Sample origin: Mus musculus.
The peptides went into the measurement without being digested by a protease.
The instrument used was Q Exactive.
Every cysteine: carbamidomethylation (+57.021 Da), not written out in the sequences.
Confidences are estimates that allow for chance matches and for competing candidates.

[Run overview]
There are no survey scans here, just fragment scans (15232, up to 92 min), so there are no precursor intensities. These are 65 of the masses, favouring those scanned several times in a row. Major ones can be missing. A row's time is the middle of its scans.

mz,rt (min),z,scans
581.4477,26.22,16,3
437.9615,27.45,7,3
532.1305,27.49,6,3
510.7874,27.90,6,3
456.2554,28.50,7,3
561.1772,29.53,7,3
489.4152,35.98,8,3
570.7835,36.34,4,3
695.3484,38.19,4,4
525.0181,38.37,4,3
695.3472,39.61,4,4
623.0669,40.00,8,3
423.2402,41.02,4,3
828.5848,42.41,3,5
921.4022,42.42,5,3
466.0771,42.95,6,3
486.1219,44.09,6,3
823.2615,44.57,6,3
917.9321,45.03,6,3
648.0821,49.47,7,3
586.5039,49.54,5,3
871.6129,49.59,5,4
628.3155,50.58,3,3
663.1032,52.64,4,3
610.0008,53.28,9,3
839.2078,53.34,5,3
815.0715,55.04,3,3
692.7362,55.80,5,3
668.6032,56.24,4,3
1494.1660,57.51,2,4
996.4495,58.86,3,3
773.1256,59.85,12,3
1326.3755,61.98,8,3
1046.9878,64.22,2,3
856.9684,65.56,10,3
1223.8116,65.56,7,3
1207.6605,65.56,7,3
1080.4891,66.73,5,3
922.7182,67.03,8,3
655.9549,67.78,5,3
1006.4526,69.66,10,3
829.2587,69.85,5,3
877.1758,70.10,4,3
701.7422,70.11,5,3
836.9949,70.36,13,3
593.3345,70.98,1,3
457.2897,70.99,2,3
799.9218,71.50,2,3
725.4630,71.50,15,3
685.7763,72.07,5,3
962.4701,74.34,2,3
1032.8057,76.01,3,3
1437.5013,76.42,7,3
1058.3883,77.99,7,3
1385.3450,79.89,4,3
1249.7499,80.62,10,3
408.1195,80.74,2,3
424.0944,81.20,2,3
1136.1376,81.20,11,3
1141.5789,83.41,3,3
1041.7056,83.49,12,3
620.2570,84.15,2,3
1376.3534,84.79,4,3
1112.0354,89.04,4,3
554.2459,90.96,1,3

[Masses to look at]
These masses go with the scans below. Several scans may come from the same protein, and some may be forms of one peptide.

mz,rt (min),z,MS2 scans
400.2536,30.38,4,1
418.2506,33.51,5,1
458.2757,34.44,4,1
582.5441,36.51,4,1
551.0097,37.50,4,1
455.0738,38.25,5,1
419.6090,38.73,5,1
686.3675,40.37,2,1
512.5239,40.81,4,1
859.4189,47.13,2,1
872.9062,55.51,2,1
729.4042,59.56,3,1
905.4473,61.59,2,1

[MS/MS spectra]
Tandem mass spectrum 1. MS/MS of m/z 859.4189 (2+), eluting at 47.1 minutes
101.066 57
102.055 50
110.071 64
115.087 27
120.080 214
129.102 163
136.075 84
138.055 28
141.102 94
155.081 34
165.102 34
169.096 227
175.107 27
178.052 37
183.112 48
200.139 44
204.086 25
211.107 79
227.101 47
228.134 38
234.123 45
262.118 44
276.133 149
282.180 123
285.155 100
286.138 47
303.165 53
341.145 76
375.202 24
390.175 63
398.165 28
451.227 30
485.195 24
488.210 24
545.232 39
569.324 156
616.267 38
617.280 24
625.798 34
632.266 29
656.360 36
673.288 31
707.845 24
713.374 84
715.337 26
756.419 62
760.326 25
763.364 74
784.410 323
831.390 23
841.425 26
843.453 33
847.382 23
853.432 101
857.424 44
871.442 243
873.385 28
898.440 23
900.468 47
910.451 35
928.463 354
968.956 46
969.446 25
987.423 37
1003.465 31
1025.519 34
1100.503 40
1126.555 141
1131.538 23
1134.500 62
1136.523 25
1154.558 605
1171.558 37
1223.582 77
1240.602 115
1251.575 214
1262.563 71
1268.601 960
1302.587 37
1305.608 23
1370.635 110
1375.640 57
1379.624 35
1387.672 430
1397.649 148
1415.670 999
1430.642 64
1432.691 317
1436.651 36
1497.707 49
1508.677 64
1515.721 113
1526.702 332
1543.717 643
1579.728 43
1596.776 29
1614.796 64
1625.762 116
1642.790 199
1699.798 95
Plausible peptides:
1. PAIMRSGASGPENFQVG | firm, 99%
Fragment assignments: 102.055: E immonium; 120.080: F immonium; 141.102: a2; 155.081: internal GP; 169.096: b2; 175.107: y2; 200.139: internal QV-CO; 227.101: internal PE; 228.134: internal QV; 234.123: internal NF-CO; 262.118: internal NF; 276.133: internal FQ; 282.180: b3; 285.155: y3-H2O; 286.138: y3-NH3; 303.165: y3; 341.145: internal PEN; 375.202: internal FQV; 390.175: internal NFQ; 398.165: internal GPEN; 488.210: internal PENF; 569.324: b5; 616.267: internal PENFQ; 625.798: b13-H2O²⁺; 713.374: b7; 715.337: internal PENFQV; 756.419: a8; 763.364: b15-H2O²⁺; 784.410: b8; 843.453: a9; 853.432: b9-H2O; 871.442: b9; 900.468: a10; 910.451: b10-H2O; 928.463: b10; 1025.519: b11; 1154.558: b12; 1240.602: a13; 1251.575: b13-NH3; 1268.601: b13; 1305.608: y13; 1387.672: a14; 1397.649: b14-H2O; 1415.670: b14; 1436.651: y14; 1515.721: a15; 1526.702: b15-NH3; 1543.717: b15; 1614.796: a16; 1625.762: b16-NH3; 1642.790: b16

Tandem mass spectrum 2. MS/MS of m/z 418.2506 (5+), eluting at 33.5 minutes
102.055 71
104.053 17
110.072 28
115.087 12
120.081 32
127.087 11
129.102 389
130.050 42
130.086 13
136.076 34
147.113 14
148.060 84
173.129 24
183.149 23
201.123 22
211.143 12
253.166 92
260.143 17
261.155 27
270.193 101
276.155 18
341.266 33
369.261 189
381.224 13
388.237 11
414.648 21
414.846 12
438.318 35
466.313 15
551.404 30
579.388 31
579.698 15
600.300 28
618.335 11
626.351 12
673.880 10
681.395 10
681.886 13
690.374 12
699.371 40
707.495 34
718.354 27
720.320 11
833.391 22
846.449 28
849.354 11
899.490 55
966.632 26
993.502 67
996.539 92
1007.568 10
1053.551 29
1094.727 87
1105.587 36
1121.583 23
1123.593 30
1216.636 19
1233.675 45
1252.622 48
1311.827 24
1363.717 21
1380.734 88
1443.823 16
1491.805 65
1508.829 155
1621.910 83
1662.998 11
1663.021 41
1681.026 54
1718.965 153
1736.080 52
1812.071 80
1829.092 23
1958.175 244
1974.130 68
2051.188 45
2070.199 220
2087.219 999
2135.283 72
Plausible peptides:
1. IRVPLKKMKSIRETMKE | firm, 99%
Fragment assignments: 102.055: E immonium; 104.053: M immonium; 127.087: b2-NH3²⁺; 130.050: y1-H2O; 148.060: y1; 253.166: b2-NH3; 270.193: b2; 276.155: y2; 341.266: a3; 369.261: b3; 388.237: internal KKM; 414.648: p-H2O⁵⁺; 414.846: p-NH3⁵⁺; 438.318: a4; 466.313: b4; 707.495: b6; 966.632: b8; 993.502: y8; 1094.727: b9; 1363.717: y11-NH3; 1380.734: y11; 1491.805: y12-NH3; 1508.829: y12; 1621.910: y13; 1663.021: b14-H2O; 1681.026: b14; 1718.965: y14; 1812.071: b15; 1974.130: y16; 2087.219: p

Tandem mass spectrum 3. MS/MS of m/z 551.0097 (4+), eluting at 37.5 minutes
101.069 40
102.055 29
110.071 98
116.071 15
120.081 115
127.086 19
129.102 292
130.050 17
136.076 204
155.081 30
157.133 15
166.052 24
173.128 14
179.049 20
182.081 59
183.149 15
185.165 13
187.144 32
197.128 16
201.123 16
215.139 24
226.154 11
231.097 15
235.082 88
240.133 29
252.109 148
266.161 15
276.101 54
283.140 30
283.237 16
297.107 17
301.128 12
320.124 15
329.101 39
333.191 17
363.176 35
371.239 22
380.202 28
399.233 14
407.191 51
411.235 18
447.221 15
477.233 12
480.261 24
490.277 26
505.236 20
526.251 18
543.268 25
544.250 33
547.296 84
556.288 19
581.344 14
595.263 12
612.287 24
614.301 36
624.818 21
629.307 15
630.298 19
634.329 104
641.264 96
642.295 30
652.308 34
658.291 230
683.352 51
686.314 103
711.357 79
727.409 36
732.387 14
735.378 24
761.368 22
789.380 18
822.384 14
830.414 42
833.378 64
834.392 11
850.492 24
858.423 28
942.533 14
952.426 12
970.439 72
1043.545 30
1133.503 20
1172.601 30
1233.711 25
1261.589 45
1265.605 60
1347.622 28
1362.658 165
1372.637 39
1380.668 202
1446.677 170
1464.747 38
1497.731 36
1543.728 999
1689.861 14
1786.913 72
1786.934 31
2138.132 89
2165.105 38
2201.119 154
Plausible peptides:
1. NHKYDPGQKYHFGKFGDY | firm, 99%
Fragment assignments: 110.071: H immonium; 120.081: F immonium; 127.086: internal PG-CO; 136.076: Y immonium; 155.081: internal PG; 182.081: y1; 235.082: b2-NH3; 252.109: b2; 266.161: internal HK; 283.140: internal PGQ; 297.107: y2; 301.128: internal YH; 320.124: internal FGD; 333.191: internal FGK; 363.176: b3-NH3; 380.202: b3; 407.191: internal KYD; 411.235: internal PGQK; 480.261: internal FGKF; 543.268: b4; 544.250: internal HKYD; 630.298: a5; 641.264: b5-NH3; 658.291: b5; 686.314: y6; 711.357: internal PGQKYH; 833.378: y7; 952.426: y8-H2O; 970.439: y8; 1133.503: y9; 1261.589: y10; 1372.637: y11-NH3; 1446.677: y12; 1543.728: y13

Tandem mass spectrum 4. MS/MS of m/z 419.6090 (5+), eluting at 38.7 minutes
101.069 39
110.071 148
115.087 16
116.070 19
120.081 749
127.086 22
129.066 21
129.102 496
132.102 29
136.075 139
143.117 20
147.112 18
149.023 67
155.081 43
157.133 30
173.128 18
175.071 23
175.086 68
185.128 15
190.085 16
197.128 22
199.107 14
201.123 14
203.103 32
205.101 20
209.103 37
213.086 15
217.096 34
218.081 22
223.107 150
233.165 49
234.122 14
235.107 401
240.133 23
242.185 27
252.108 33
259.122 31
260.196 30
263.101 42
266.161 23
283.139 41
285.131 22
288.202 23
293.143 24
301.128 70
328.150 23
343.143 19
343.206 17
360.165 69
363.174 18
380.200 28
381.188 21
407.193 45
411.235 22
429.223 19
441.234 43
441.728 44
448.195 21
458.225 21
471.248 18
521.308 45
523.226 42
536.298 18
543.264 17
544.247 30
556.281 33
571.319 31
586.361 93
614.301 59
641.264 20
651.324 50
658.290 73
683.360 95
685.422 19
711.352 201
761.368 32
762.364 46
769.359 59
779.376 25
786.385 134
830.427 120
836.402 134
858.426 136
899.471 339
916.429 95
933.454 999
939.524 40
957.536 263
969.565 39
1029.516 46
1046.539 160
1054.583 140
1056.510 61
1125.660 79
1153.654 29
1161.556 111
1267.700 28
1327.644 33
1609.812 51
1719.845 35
Plausible peptides:
1. DFLKNHKYDPGQKYHFG | firm, 99%
Fragment assignments: 110.071: H immonium; 120.081: F immonium; 127.086: internal PG-CO; 136.075: Y immonium; 155.081: internal PG; 213.086: internal DP; 223.107: y2; 235.107: a2; 242.185: internal LK; 252.108: internal NH; 263.101: b2; 266.161: internal HK; 283.139: internal PGQ; 285.131: internal HF; 301.128: internal YH; 360.165: y3; 380.200: internal KNH; 407.193: internal KYD; 411.235: internal PGQK; 429.223: internal HKY; 448.195: internal YHF; 523.226: y4; 543.264: internal NHKY; 544.247: internal HKYD; 651.324: y5; 711.352: internal PGQKYH; 779.376: y6; 836.402: y7; 916.429: y8-NH3; 933.454: y8; 1029.516: b8-NH3; 1046.539: b8; 1161.556: b9

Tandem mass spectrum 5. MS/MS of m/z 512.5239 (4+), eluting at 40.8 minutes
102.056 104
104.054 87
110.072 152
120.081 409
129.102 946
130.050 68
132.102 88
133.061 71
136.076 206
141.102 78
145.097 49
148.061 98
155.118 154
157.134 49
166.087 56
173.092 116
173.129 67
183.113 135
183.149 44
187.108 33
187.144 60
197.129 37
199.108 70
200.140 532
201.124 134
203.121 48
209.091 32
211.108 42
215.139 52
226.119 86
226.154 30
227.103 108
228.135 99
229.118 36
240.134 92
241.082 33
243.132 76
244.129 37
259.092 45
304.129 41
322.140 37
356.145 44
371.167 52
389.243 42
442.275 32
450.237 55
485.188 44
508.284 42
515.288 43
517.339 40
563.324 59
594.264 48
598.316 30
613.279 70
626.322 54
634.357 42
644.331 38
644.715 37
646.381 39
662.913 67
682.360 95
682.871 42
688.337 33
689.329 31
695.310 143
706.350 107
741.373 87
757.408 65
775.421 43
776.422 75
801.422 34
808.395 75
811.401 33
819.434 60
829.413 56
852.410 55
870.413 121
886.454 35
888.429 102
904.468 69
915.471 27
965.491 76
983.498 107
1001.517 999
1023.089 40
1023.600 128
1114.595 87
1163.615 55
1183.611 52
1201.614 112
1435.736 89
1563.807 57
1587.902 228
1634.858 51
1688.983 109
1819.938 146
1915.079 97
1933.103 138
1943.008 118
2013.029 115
Plausible peptides:
1. NINAAKSSFLPEEEKKEL | firm, 99%
Fragment assignments: 102.056: E immonium; 120.081: F immonium; 132.102: y1; 200.140: a2; 211.108: b2-NH3; 228.135: b2; 243.132: y2-H2O; 304.129: internal SSF-H2O; 322.140: internal SSF; 356.145: internal PEE; 389.243: y3; 450.237: y11³⁺; 485.188: internal PEEE; 517.339: y4; 613.279: internal PEEEK; 646.381: y5; 682.360: b7-NH3; 757.408: y6-H2O; 775.421: y6; 886.454: y7-H2O; 904.468: y7; 915.471: b9-H2O; 983.498: y8-H2O; 1001.517: y8; 1114.595: y9; 1435.736: y12; 1563.807: y13; 1634.858: y14; 1819.938: y16

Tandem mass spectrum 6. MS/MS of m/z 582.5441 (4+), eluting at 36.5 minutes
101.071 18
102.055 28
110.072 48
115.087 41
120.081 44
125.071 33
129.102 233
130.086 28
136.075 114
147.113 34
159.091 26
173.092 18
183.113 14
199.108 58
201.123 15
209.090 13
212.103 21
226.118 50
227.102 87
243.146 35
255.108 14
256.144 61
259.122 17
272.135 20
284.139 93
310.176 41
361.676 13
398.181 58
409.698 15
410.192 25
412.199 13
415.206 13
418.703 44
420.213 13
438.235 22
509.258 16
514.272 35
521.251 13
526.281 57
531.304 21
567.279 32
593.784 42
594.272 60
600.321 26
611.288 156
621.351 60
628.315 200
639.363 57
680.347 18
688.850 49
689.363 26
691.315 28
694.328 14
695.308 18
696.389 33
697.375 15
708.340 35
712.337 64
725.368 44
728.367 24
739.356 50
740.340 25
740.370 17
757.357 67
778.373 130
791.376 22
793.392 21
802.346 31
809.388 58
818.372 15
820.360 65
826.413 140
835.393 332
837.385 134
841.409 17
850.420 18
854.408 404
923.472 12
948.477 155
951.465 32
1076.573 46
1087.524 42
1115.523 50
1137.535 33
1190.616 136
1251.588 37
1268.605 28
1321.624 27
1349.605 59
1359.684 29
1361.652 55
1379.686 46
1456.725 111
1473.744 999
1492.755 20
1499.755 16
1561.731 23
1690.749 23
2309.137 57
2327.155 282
Plausible peptides:
1. DRKNNPEPWNKLGPNEQYK | firm, 99%
Fragment assignments: 101.071: Q immonium; 102.055: E immonium; 129.102: y1-H2O; 130.086: y1-NH3; 136.075: Y immonium; 147.113: y1; 159.091: W immonium; 199.108: internal PE-CO; 209.090: internal PE-H2O; 212.103: internal NP; 227.102: internal PE; 243.146: internal KN; 255.108: b2-NH3; 272.135: b2; 284.139: y4²⁺; 310.176: y2; 398.181: internal PWN; 418.703: b7-H2O²⁺; 438.235: y3; 514.272: b4; 567.279: y4; 600.321: a5; 611.288: b5-NH3; 628.315: b5; 639.363: internal PWNKL; 688.850: y11²⁺; 697.375: a6; 708.340: b6-NH3; 725.368: b6; 728.367: y12-H2O²⁺; 778.373: y6; 793.392: y13-NH3²⁺; 818.372: y7-NH3; 826.413: a7; 835.393: y7; 837.385: b7-NH3; 850.420: y14²⁺; 854.408: b7; 923.472: a8; 948.477: y8; 951.465: b8; 1076.573: y9; 1137.535: b9; 1190.616: y10; 1251.588: b10; 1379.686: b11; 1456.725: y12-NH3; 1473.744: y12; 1492.755: b12; 2327.155: p

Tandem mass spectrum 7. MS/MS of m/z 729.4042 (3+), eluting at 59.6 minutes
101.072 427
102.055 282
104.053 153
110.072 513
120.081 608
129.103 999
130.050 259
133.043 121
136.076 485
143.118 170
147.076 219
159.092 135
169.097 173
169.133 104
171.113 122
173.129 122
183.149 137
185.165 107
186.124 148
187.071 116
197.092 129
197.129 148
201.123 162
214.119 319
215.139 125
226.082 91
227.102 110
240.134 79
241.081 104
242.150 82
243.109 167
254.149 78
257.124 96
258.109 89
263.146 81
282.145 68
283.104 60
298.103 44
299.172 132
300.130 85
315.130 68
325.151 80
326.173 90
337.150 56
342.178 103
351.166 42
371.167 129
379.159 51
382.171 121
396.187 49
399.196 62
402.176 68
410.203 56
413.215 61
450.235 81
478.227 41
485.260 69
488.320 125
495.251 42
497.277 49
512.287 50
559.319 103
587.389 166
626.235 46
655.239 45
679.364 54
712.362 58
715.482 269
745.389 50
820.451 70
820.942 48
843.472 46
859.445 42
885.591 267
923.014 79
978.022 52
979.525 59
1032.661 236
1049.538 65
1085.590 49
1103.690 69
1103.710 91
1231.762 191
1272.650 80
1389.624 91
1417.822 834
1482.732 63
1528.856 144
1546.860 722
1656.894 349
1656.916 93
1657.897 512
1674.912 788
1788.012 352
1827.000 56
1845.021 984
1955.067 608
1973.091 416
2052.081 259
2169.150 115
Plausible peptides:
1. VNQGLQEGEQAFGIKVRSIL | firm, 99%
Fragment assignments: 101.072: Q immonium; 102.055: E immonium; 120.081: F immonium; 143.118: internal GL-CO; 171.113: internal GL; 173.129: internal SI-CO; 186.124: a2; 187.071: internal EG; 197.092: b2-NH3; 201.123: internal SI; 214.119: b2; 242.150: internal LQ; 243.109: internal NQ; 258.109: internal QE; 299.172: internal QGL; 300.130: internal NQG; 315.130: internal QEG; 325.151: b3-NH3; 342.178: b3; 382.171: b4-NH3; 399.196: b4; 413.215: internal NQGL; 488.320: y4; 495.251: b5-NH3; 512.287: b5; 587.389: y5; 715.482: y6; 885.591: y8; 923.014: y17²⁺; 1032.661: y9; 1103.690: y10; 1231.762: y11; 1417.822: y13; 1528.856: y14-H2O; 1546.860: y14; 1656.916: y15-H2O; 1657.897: y15-NH3; 1674.912: y15; 1788.012: y16; 1827.000: y17-H2O; 1845.021: y17; 1955.067: y18-H2O; 1973.091: y18

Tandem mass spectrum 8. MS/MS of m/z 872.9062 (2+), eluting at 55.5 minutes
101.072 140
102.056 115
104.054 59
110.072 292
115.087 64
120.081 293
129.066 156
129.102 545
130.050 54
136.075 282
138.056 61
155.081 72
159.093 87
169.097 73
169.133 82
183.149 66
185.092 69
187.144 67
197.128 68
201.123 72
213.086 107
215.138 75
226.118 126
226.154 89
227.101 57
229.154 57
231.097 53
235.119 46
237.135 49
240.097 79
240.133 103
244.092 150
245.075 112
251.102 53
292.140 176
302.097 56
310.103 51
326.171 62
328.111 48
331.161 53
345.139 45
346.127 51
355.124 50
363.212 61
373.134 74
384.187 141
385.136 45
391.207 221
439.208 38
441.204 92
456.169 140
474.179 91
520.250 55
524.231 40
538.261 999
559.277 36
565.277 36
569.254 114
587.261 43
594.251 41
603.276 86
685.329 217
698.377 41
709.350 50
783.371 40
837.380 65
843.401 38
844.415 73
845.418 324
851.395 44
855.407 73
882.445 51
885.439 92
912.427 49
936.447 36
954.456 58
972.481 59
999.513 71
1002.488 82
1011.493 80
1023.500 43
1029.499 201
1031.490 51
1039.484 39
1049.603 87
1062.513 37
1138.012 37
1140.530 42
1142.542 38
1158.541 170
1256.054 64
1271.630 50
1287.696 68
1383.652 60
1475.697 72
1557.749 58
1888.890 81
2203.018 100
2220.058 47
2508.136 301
Plausible peptides:
1. AGDETIEGSSLFPGHVE | firm, 99%
Fragment assignments: 101.072: a2; 102.056: E immonium; 110.072: H immonium; 120.081: F immonium; 129.066: b2; 130.050: y1-H2O; 244.092: b3; 292.140: internal PGH; 302.097: internal GDE; 328.111: internal DET-H2O; 345.139: a4; 346.127: internal DET; 355.124: b4-H2O; 373.134: b4; 384.187: y3; 391.207: internal PGHV; 439.208: internal FPGH; 441.204: y4; 456.169: b5-H2O; 474.179: b5; 520.250: y5-H2O; 538.261: y5; 569.254: b6-H2O; 587.261: b6; 685.329: y6; 837.380: y16²⁺; 885.439: y8; 954.456: y9-H2O; 972.481: y9; 1011.493: y10-H2O; 1029.499: y10; 1140.530: y11-H2O; 1158.541: y11; 1271.630: y12

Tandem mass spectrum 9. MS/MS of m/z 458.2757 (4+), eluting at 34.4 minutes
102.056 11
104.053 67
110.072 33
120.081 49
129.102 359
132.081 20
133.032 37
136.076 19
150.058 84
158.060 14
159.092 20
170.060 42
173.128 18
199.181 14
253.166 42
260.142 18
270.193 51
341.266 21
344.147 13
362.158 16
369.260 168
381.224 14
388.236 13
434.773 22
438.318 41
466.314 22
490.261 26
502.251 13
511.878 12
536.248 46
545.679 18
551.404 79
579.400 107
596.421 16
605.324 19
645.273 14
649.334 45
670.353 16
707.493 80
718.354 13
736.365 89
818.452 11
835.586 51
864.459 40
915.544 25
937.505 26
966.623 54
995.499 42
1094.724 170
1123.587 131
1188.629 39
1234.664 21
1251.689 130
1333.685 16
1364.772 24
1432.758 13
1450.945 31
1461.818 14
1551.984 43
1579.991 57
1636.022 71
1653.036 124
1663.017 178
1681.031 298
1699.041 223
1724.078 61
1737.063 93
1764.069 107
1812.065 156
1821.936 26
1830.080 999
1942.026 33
Compared with scan 2, this peptide measures about 257.14 Da lighter. Shared peaks include scan 2's b2, b3, b4, b6, b8, b9 and b14. Moved by the same mass: that scan's y8 to 736.365 (y6 here), y11 to 1123.587 (y9 here), y12 to 1251.689 (y10 here), y13 to 1364.772 (y11 here), y14 to 1461.818 (y12 here).
Plausible peptides:
1. IRVPLKKMKSIRETM | firm, 99%
Fragment assignments: 102.056: E immonium; 104.053: M immonium; 150.058: y1; 253.166: b2-NH3; 260.142: internal KM; 270.193: b2; 341.266: a3; 369.260: b3; 388.236: internal KKM; 438.318: a4; 466.314: b4; 536.248: y4; 551.404: a5; 579.400: b5; 649.334: y5; 707.493: b6; 718.354: y6-H2O; 736.365: y6; 835.586: b7; 864.459: y7; 915.544: p²⁺; 966.623: b8; 995.499: y8; 1094.724: b9; 1123.587: y9; 1234.664: y10-NH3; 1251.689: y10; 1364.772: y11; 1450.945: b12; 1461.818: y12; 1551.984: a13; 1579.991: b13; 1653.036: a14; 1663.017: b14-H2O; 1681.031: b14; 1830.080: p

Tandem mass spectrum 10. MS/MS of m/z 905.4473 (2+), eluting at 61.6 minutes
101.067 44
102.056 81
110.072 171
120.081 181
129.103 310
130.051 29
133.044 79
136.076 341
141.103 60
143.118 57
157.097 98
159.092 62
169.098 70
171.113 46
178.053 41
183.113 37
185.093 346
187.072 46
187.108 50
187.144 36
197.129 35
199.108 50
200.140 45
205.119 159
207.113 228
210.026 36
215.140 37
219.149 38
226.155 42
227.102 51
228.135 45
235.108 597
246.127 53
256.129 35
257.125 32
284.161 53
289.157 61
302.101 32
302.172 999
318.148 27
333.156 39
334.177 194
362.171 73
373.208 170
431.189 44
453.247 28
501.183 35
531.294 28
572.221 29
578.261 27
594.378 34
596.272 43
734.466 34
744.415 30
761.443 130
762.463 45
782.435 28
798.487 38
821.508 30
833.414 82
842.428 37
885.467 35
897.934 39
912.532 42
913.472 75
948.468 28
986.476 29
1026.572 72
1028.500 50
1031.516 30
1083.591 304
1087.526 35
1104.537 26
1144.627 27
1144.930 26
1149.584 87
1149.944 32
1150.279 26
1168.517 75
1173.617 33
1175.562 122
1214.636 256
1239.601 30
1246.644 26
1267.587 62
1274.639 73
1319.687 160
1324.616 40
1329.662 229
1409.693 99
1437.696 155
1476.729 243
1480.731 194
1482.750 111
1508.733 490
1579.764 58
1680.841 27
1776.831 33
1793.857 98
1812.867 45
Plausible peptides:
1. YAVFDMGNNRVGLAPSV | firm, 99%
Fragment assignments: 120.081: F immonium; 129.103: internal VG-CO; 136.076: Y immonium; 141.103: internal AP-CO; 143.118: internal AV-CO; 157.097: internal VG; 169.098: internal AP; 171.113: internal AV; 185.093: internal PS; 187.108: y2-H2O; 205.119: y2; 207.113: a2; 235.108: b2; 256.129: internal APS; 284.161: y3-H2O; 302.172: y3; 334.177: b3; 362.171: internal VFD; 373.208: y4; 578.261: b5-H2O; 596.272: b5; 798.487: y8; 912.532: y9; 1026.572: y10; 1083.591: y11; 1168.517: b10; 1214.636: y12; 1239.601: a11; 1267.587: b11; 1324.616: b12; 1329.662: y13; 1409.693: a13; 1437.696: b13; 1476.729: y14; 1480.731: a14; 1508.733: b14

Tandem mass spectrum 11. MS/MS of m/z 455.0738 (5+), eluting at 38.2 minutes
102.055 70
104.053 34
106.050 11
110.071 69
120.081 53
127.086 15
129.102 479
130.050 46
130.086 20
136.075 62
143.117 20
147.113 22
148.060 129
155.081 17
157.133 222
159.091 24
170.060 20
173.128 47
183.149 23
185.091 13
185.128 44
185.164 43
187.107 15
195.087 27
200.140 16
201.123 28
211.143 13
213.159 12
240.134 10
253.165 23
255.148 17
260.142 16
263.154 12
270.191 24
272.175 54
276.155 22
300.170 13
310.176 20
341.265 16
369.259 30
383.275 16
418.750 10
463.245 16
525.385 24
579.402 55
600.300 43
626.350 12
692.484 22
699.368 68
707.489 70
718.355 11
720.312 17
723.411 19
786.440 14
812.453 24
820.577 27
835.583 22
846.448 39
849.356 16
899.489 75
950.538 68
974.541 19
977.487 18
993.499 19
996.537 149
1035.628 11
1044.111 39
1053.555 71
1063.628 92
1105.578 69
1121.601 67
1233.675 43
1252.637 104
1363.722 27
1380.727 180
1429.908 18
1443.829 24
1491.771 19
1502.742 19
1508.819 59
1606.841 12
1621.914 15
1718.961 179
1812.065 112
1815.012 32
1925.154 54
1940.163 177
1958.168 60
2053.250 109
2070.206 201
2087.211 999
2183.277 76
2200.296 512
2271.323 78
Against scan 2, this peptide measures about 184.12 Da heavier. Shared peaks include that scan's y1, y2, y8, y11, y12, y13 and y14.
Plausible peptides:
1. ALIRVPLKKMKSIRETMKE | firm, 99%
Fragment assignments: 102.055: E immonium; 104.053: M immonium; 130.050: y1-H2O; 148.060: y1; 157.133: a2; 173.128: internal SI-CO; 183.149: internal PL-CO; 185.128: b2; 201.123: internal SI; 211.143: internal PL; 260.142: internal KM; 270.191: internal IR; 276.155: y2; 369.259: internal IRV; 383.275: internal LIR; 993.499: y8; 1044.111: y17²⁺; 1121.601: y9; 1252.637: y10; 1380.727: y11; 1508.819: y12; 1621.914: y13; 1718.961: y14; 2087.211: y17; 2183.277: y18-NH3; 2200.296: y18; 2271.323: p

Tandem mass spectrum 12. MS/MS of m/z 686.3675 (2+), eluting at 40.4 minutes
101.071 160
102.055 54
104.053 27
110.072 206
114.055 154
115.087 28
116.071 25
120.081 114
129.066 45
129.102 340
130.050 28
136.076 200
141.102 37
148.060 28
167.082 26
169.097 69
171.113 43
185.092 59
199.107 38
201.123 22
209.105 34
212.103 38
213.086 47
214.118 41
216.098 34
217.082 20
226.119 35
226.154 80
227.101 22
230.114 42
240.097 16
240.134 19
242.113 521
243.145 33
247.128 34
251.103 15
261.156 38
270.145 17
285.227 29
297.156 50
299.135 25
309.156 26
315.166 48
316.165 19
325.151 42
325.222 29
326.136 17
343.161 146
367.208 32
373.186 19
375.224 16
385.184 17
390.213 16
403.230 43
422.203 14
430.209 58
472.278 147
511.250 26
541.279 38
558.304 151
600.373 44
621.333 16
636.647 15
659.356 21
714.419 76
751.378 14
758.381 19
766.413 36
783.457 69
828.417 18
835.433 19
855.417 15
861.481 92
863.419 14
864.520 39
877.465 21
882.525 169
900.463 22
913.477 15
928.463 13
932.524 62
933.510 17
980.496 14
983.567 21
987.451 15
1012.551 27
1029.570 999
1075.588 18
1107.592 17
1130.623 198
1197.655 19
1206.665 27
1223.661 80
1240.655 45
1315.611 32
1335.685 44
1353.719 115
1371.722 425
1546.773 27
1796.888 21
Plausible peptides:
1. [Acetyl]-AQTPAFNKPKVE | firm, 99%
Fragment assignments: 101.071: Q immonium; 102.055: E immonium; 114.055: b1; 120.081: F immonium; 130.050: y1-H2O; 141.102: internal PA-CO; 148.060: y1; 169.097: internal PA; 171.113: internal TP-CO; 199.107: internal TP; 212.103: internal QT-H2O; 214.118: a2; 226.154: internal KP; 230.114: internal QT; 242.113: b2; 243.145: internal NK; 247.128: y2; 270.145: internal TPA; 315.166: a3; 316.165: internal PAF; 325.151: b3-H2O; 325.222: internal PKV; 326.136: b3-NH3; 343.161: b3; 375.224: y3; 390.213: internal FNK; 422.203: b4-H2O; 430.209: internal PAFN; 472.278: y4; 511.250: b5; 558.304: internal PAFNK; 600.373: y5; 621.333: y11-NH3²⁺; 714.419: y6; 861.481: y7; 900.463: b8; 932.524: y8; 980.496: b9-NH3; 1012.551: y9-NH3; 1029.570: y9; 1107.592: b10-H2O; 1130.623: y10; 1206.665: b11-H2O; 1240.655: y11-H2O; 1371.722: p

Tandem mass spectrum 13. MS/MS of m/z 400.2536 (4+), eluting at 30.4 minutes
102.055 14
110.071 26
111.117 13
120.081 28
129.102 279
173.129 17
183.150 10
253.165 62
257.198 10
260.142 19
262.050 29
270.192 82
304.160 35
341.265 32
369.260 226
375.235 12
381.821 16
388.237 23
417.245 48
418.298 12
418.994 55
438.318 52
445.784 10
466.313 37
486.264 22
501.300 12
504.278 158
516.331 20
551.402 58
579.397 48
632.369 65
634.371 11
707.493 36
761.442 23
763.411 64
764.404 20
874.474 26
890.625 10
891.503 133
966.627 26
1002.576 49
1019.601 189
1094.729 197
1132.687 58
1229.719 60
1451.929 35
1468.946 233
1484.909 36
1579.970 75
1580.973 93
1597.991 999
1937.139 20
Relative to scan 9, this peptide measures about 232.09 Da lighter. The peaks in common include scan 9's b2, b3, b4, b5, b6, b8 and b9. Moved by the same mass: scan 9's y4 to 304.160 (y2 here), y5 to 417.245 (y3 here), y6 to 504.278 (y4 here), y7 to 632.369 (y5 here), y8 to 763.411 (y6 here).
Plausible peptides:
1. IRVPLKKMKSIRE | firm, 99%
Fragment assignments: 102.055: E immonium; 253.165: b2-NH3; 257.198: internal KK; 260.142: internal KM; 270.192: b2; 304.160: y2; 341.265: a3; 369.260: b3; 388.237: internal KKM; 417.245: y3; 418.298: b7²⁺; 438.318: a4; 466.313: b4; 486.264: y4-H2O; 501.300: y8-H2O²⁺; 504.278: y4; 516.331: internal KKMK; 551.402: a5; 579.397: b5; 632.369: y5; 707.493: b6; 763.411: y6; 874.474: y7-NH3; 891.503: y7; 966.627: b8; 1002.576: y8-NH3; 1019.601: y8; 1094.729: b9; 1132.687: y9; 1484.909: y12; 1597.991: p

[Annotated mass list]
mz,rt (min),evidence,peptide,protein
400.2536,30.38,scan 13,IRVPLKKMKSIRE,Pgc
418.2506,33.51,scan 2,IRVPLKKMKSIRETMKE,Pgc
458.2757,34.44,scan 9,IRVPLKKMKSIRETM,Pgc
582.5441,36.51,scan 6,DRKNNPEPWNKLGPNEQYK,Ndufa4
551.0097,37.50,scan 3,NHKYDPGQKYHFGKFGDY,Pgc
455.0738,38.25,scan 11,ALIRVPLKKMKSIRETMKE,Pgc
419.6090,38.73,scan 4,DFLKNHKYDPGQKYHFG,Pgc
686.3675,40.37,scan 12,[Acetyl]-AQTPAFNKPKVE,Ada
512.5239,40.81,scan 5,NINAAKSSFLPEEEKKEL,Ada
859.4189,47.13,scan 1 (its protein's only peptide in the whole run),PAIMRSGASGPENFQVG,Tln1 (rests on one peptide)
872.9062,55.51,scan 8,AGDETIEGSSLFPGHVE,Ada
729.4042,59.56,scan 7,VNQGLQEGEQAFGIKVRSIL,Ada
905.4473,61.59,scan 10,YAVFDMGNNRVGLAPSV,Pgc

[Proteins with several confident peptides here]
- Scans 2, 3, 4, 9, 10, 11 and 13: 7 peptides of Gastricsin (Pgc, Q9D7R7). These scans cover residues 17-35, 41-62 and 376-392 of its 392 residues.
- Scans 5, 7, 8 and 12: 4 peptides of Adenosine deaminase (Ada, P03958). These scans cover residues 2-13, 133-152, 183-199 and 326-343 of its 352 residues.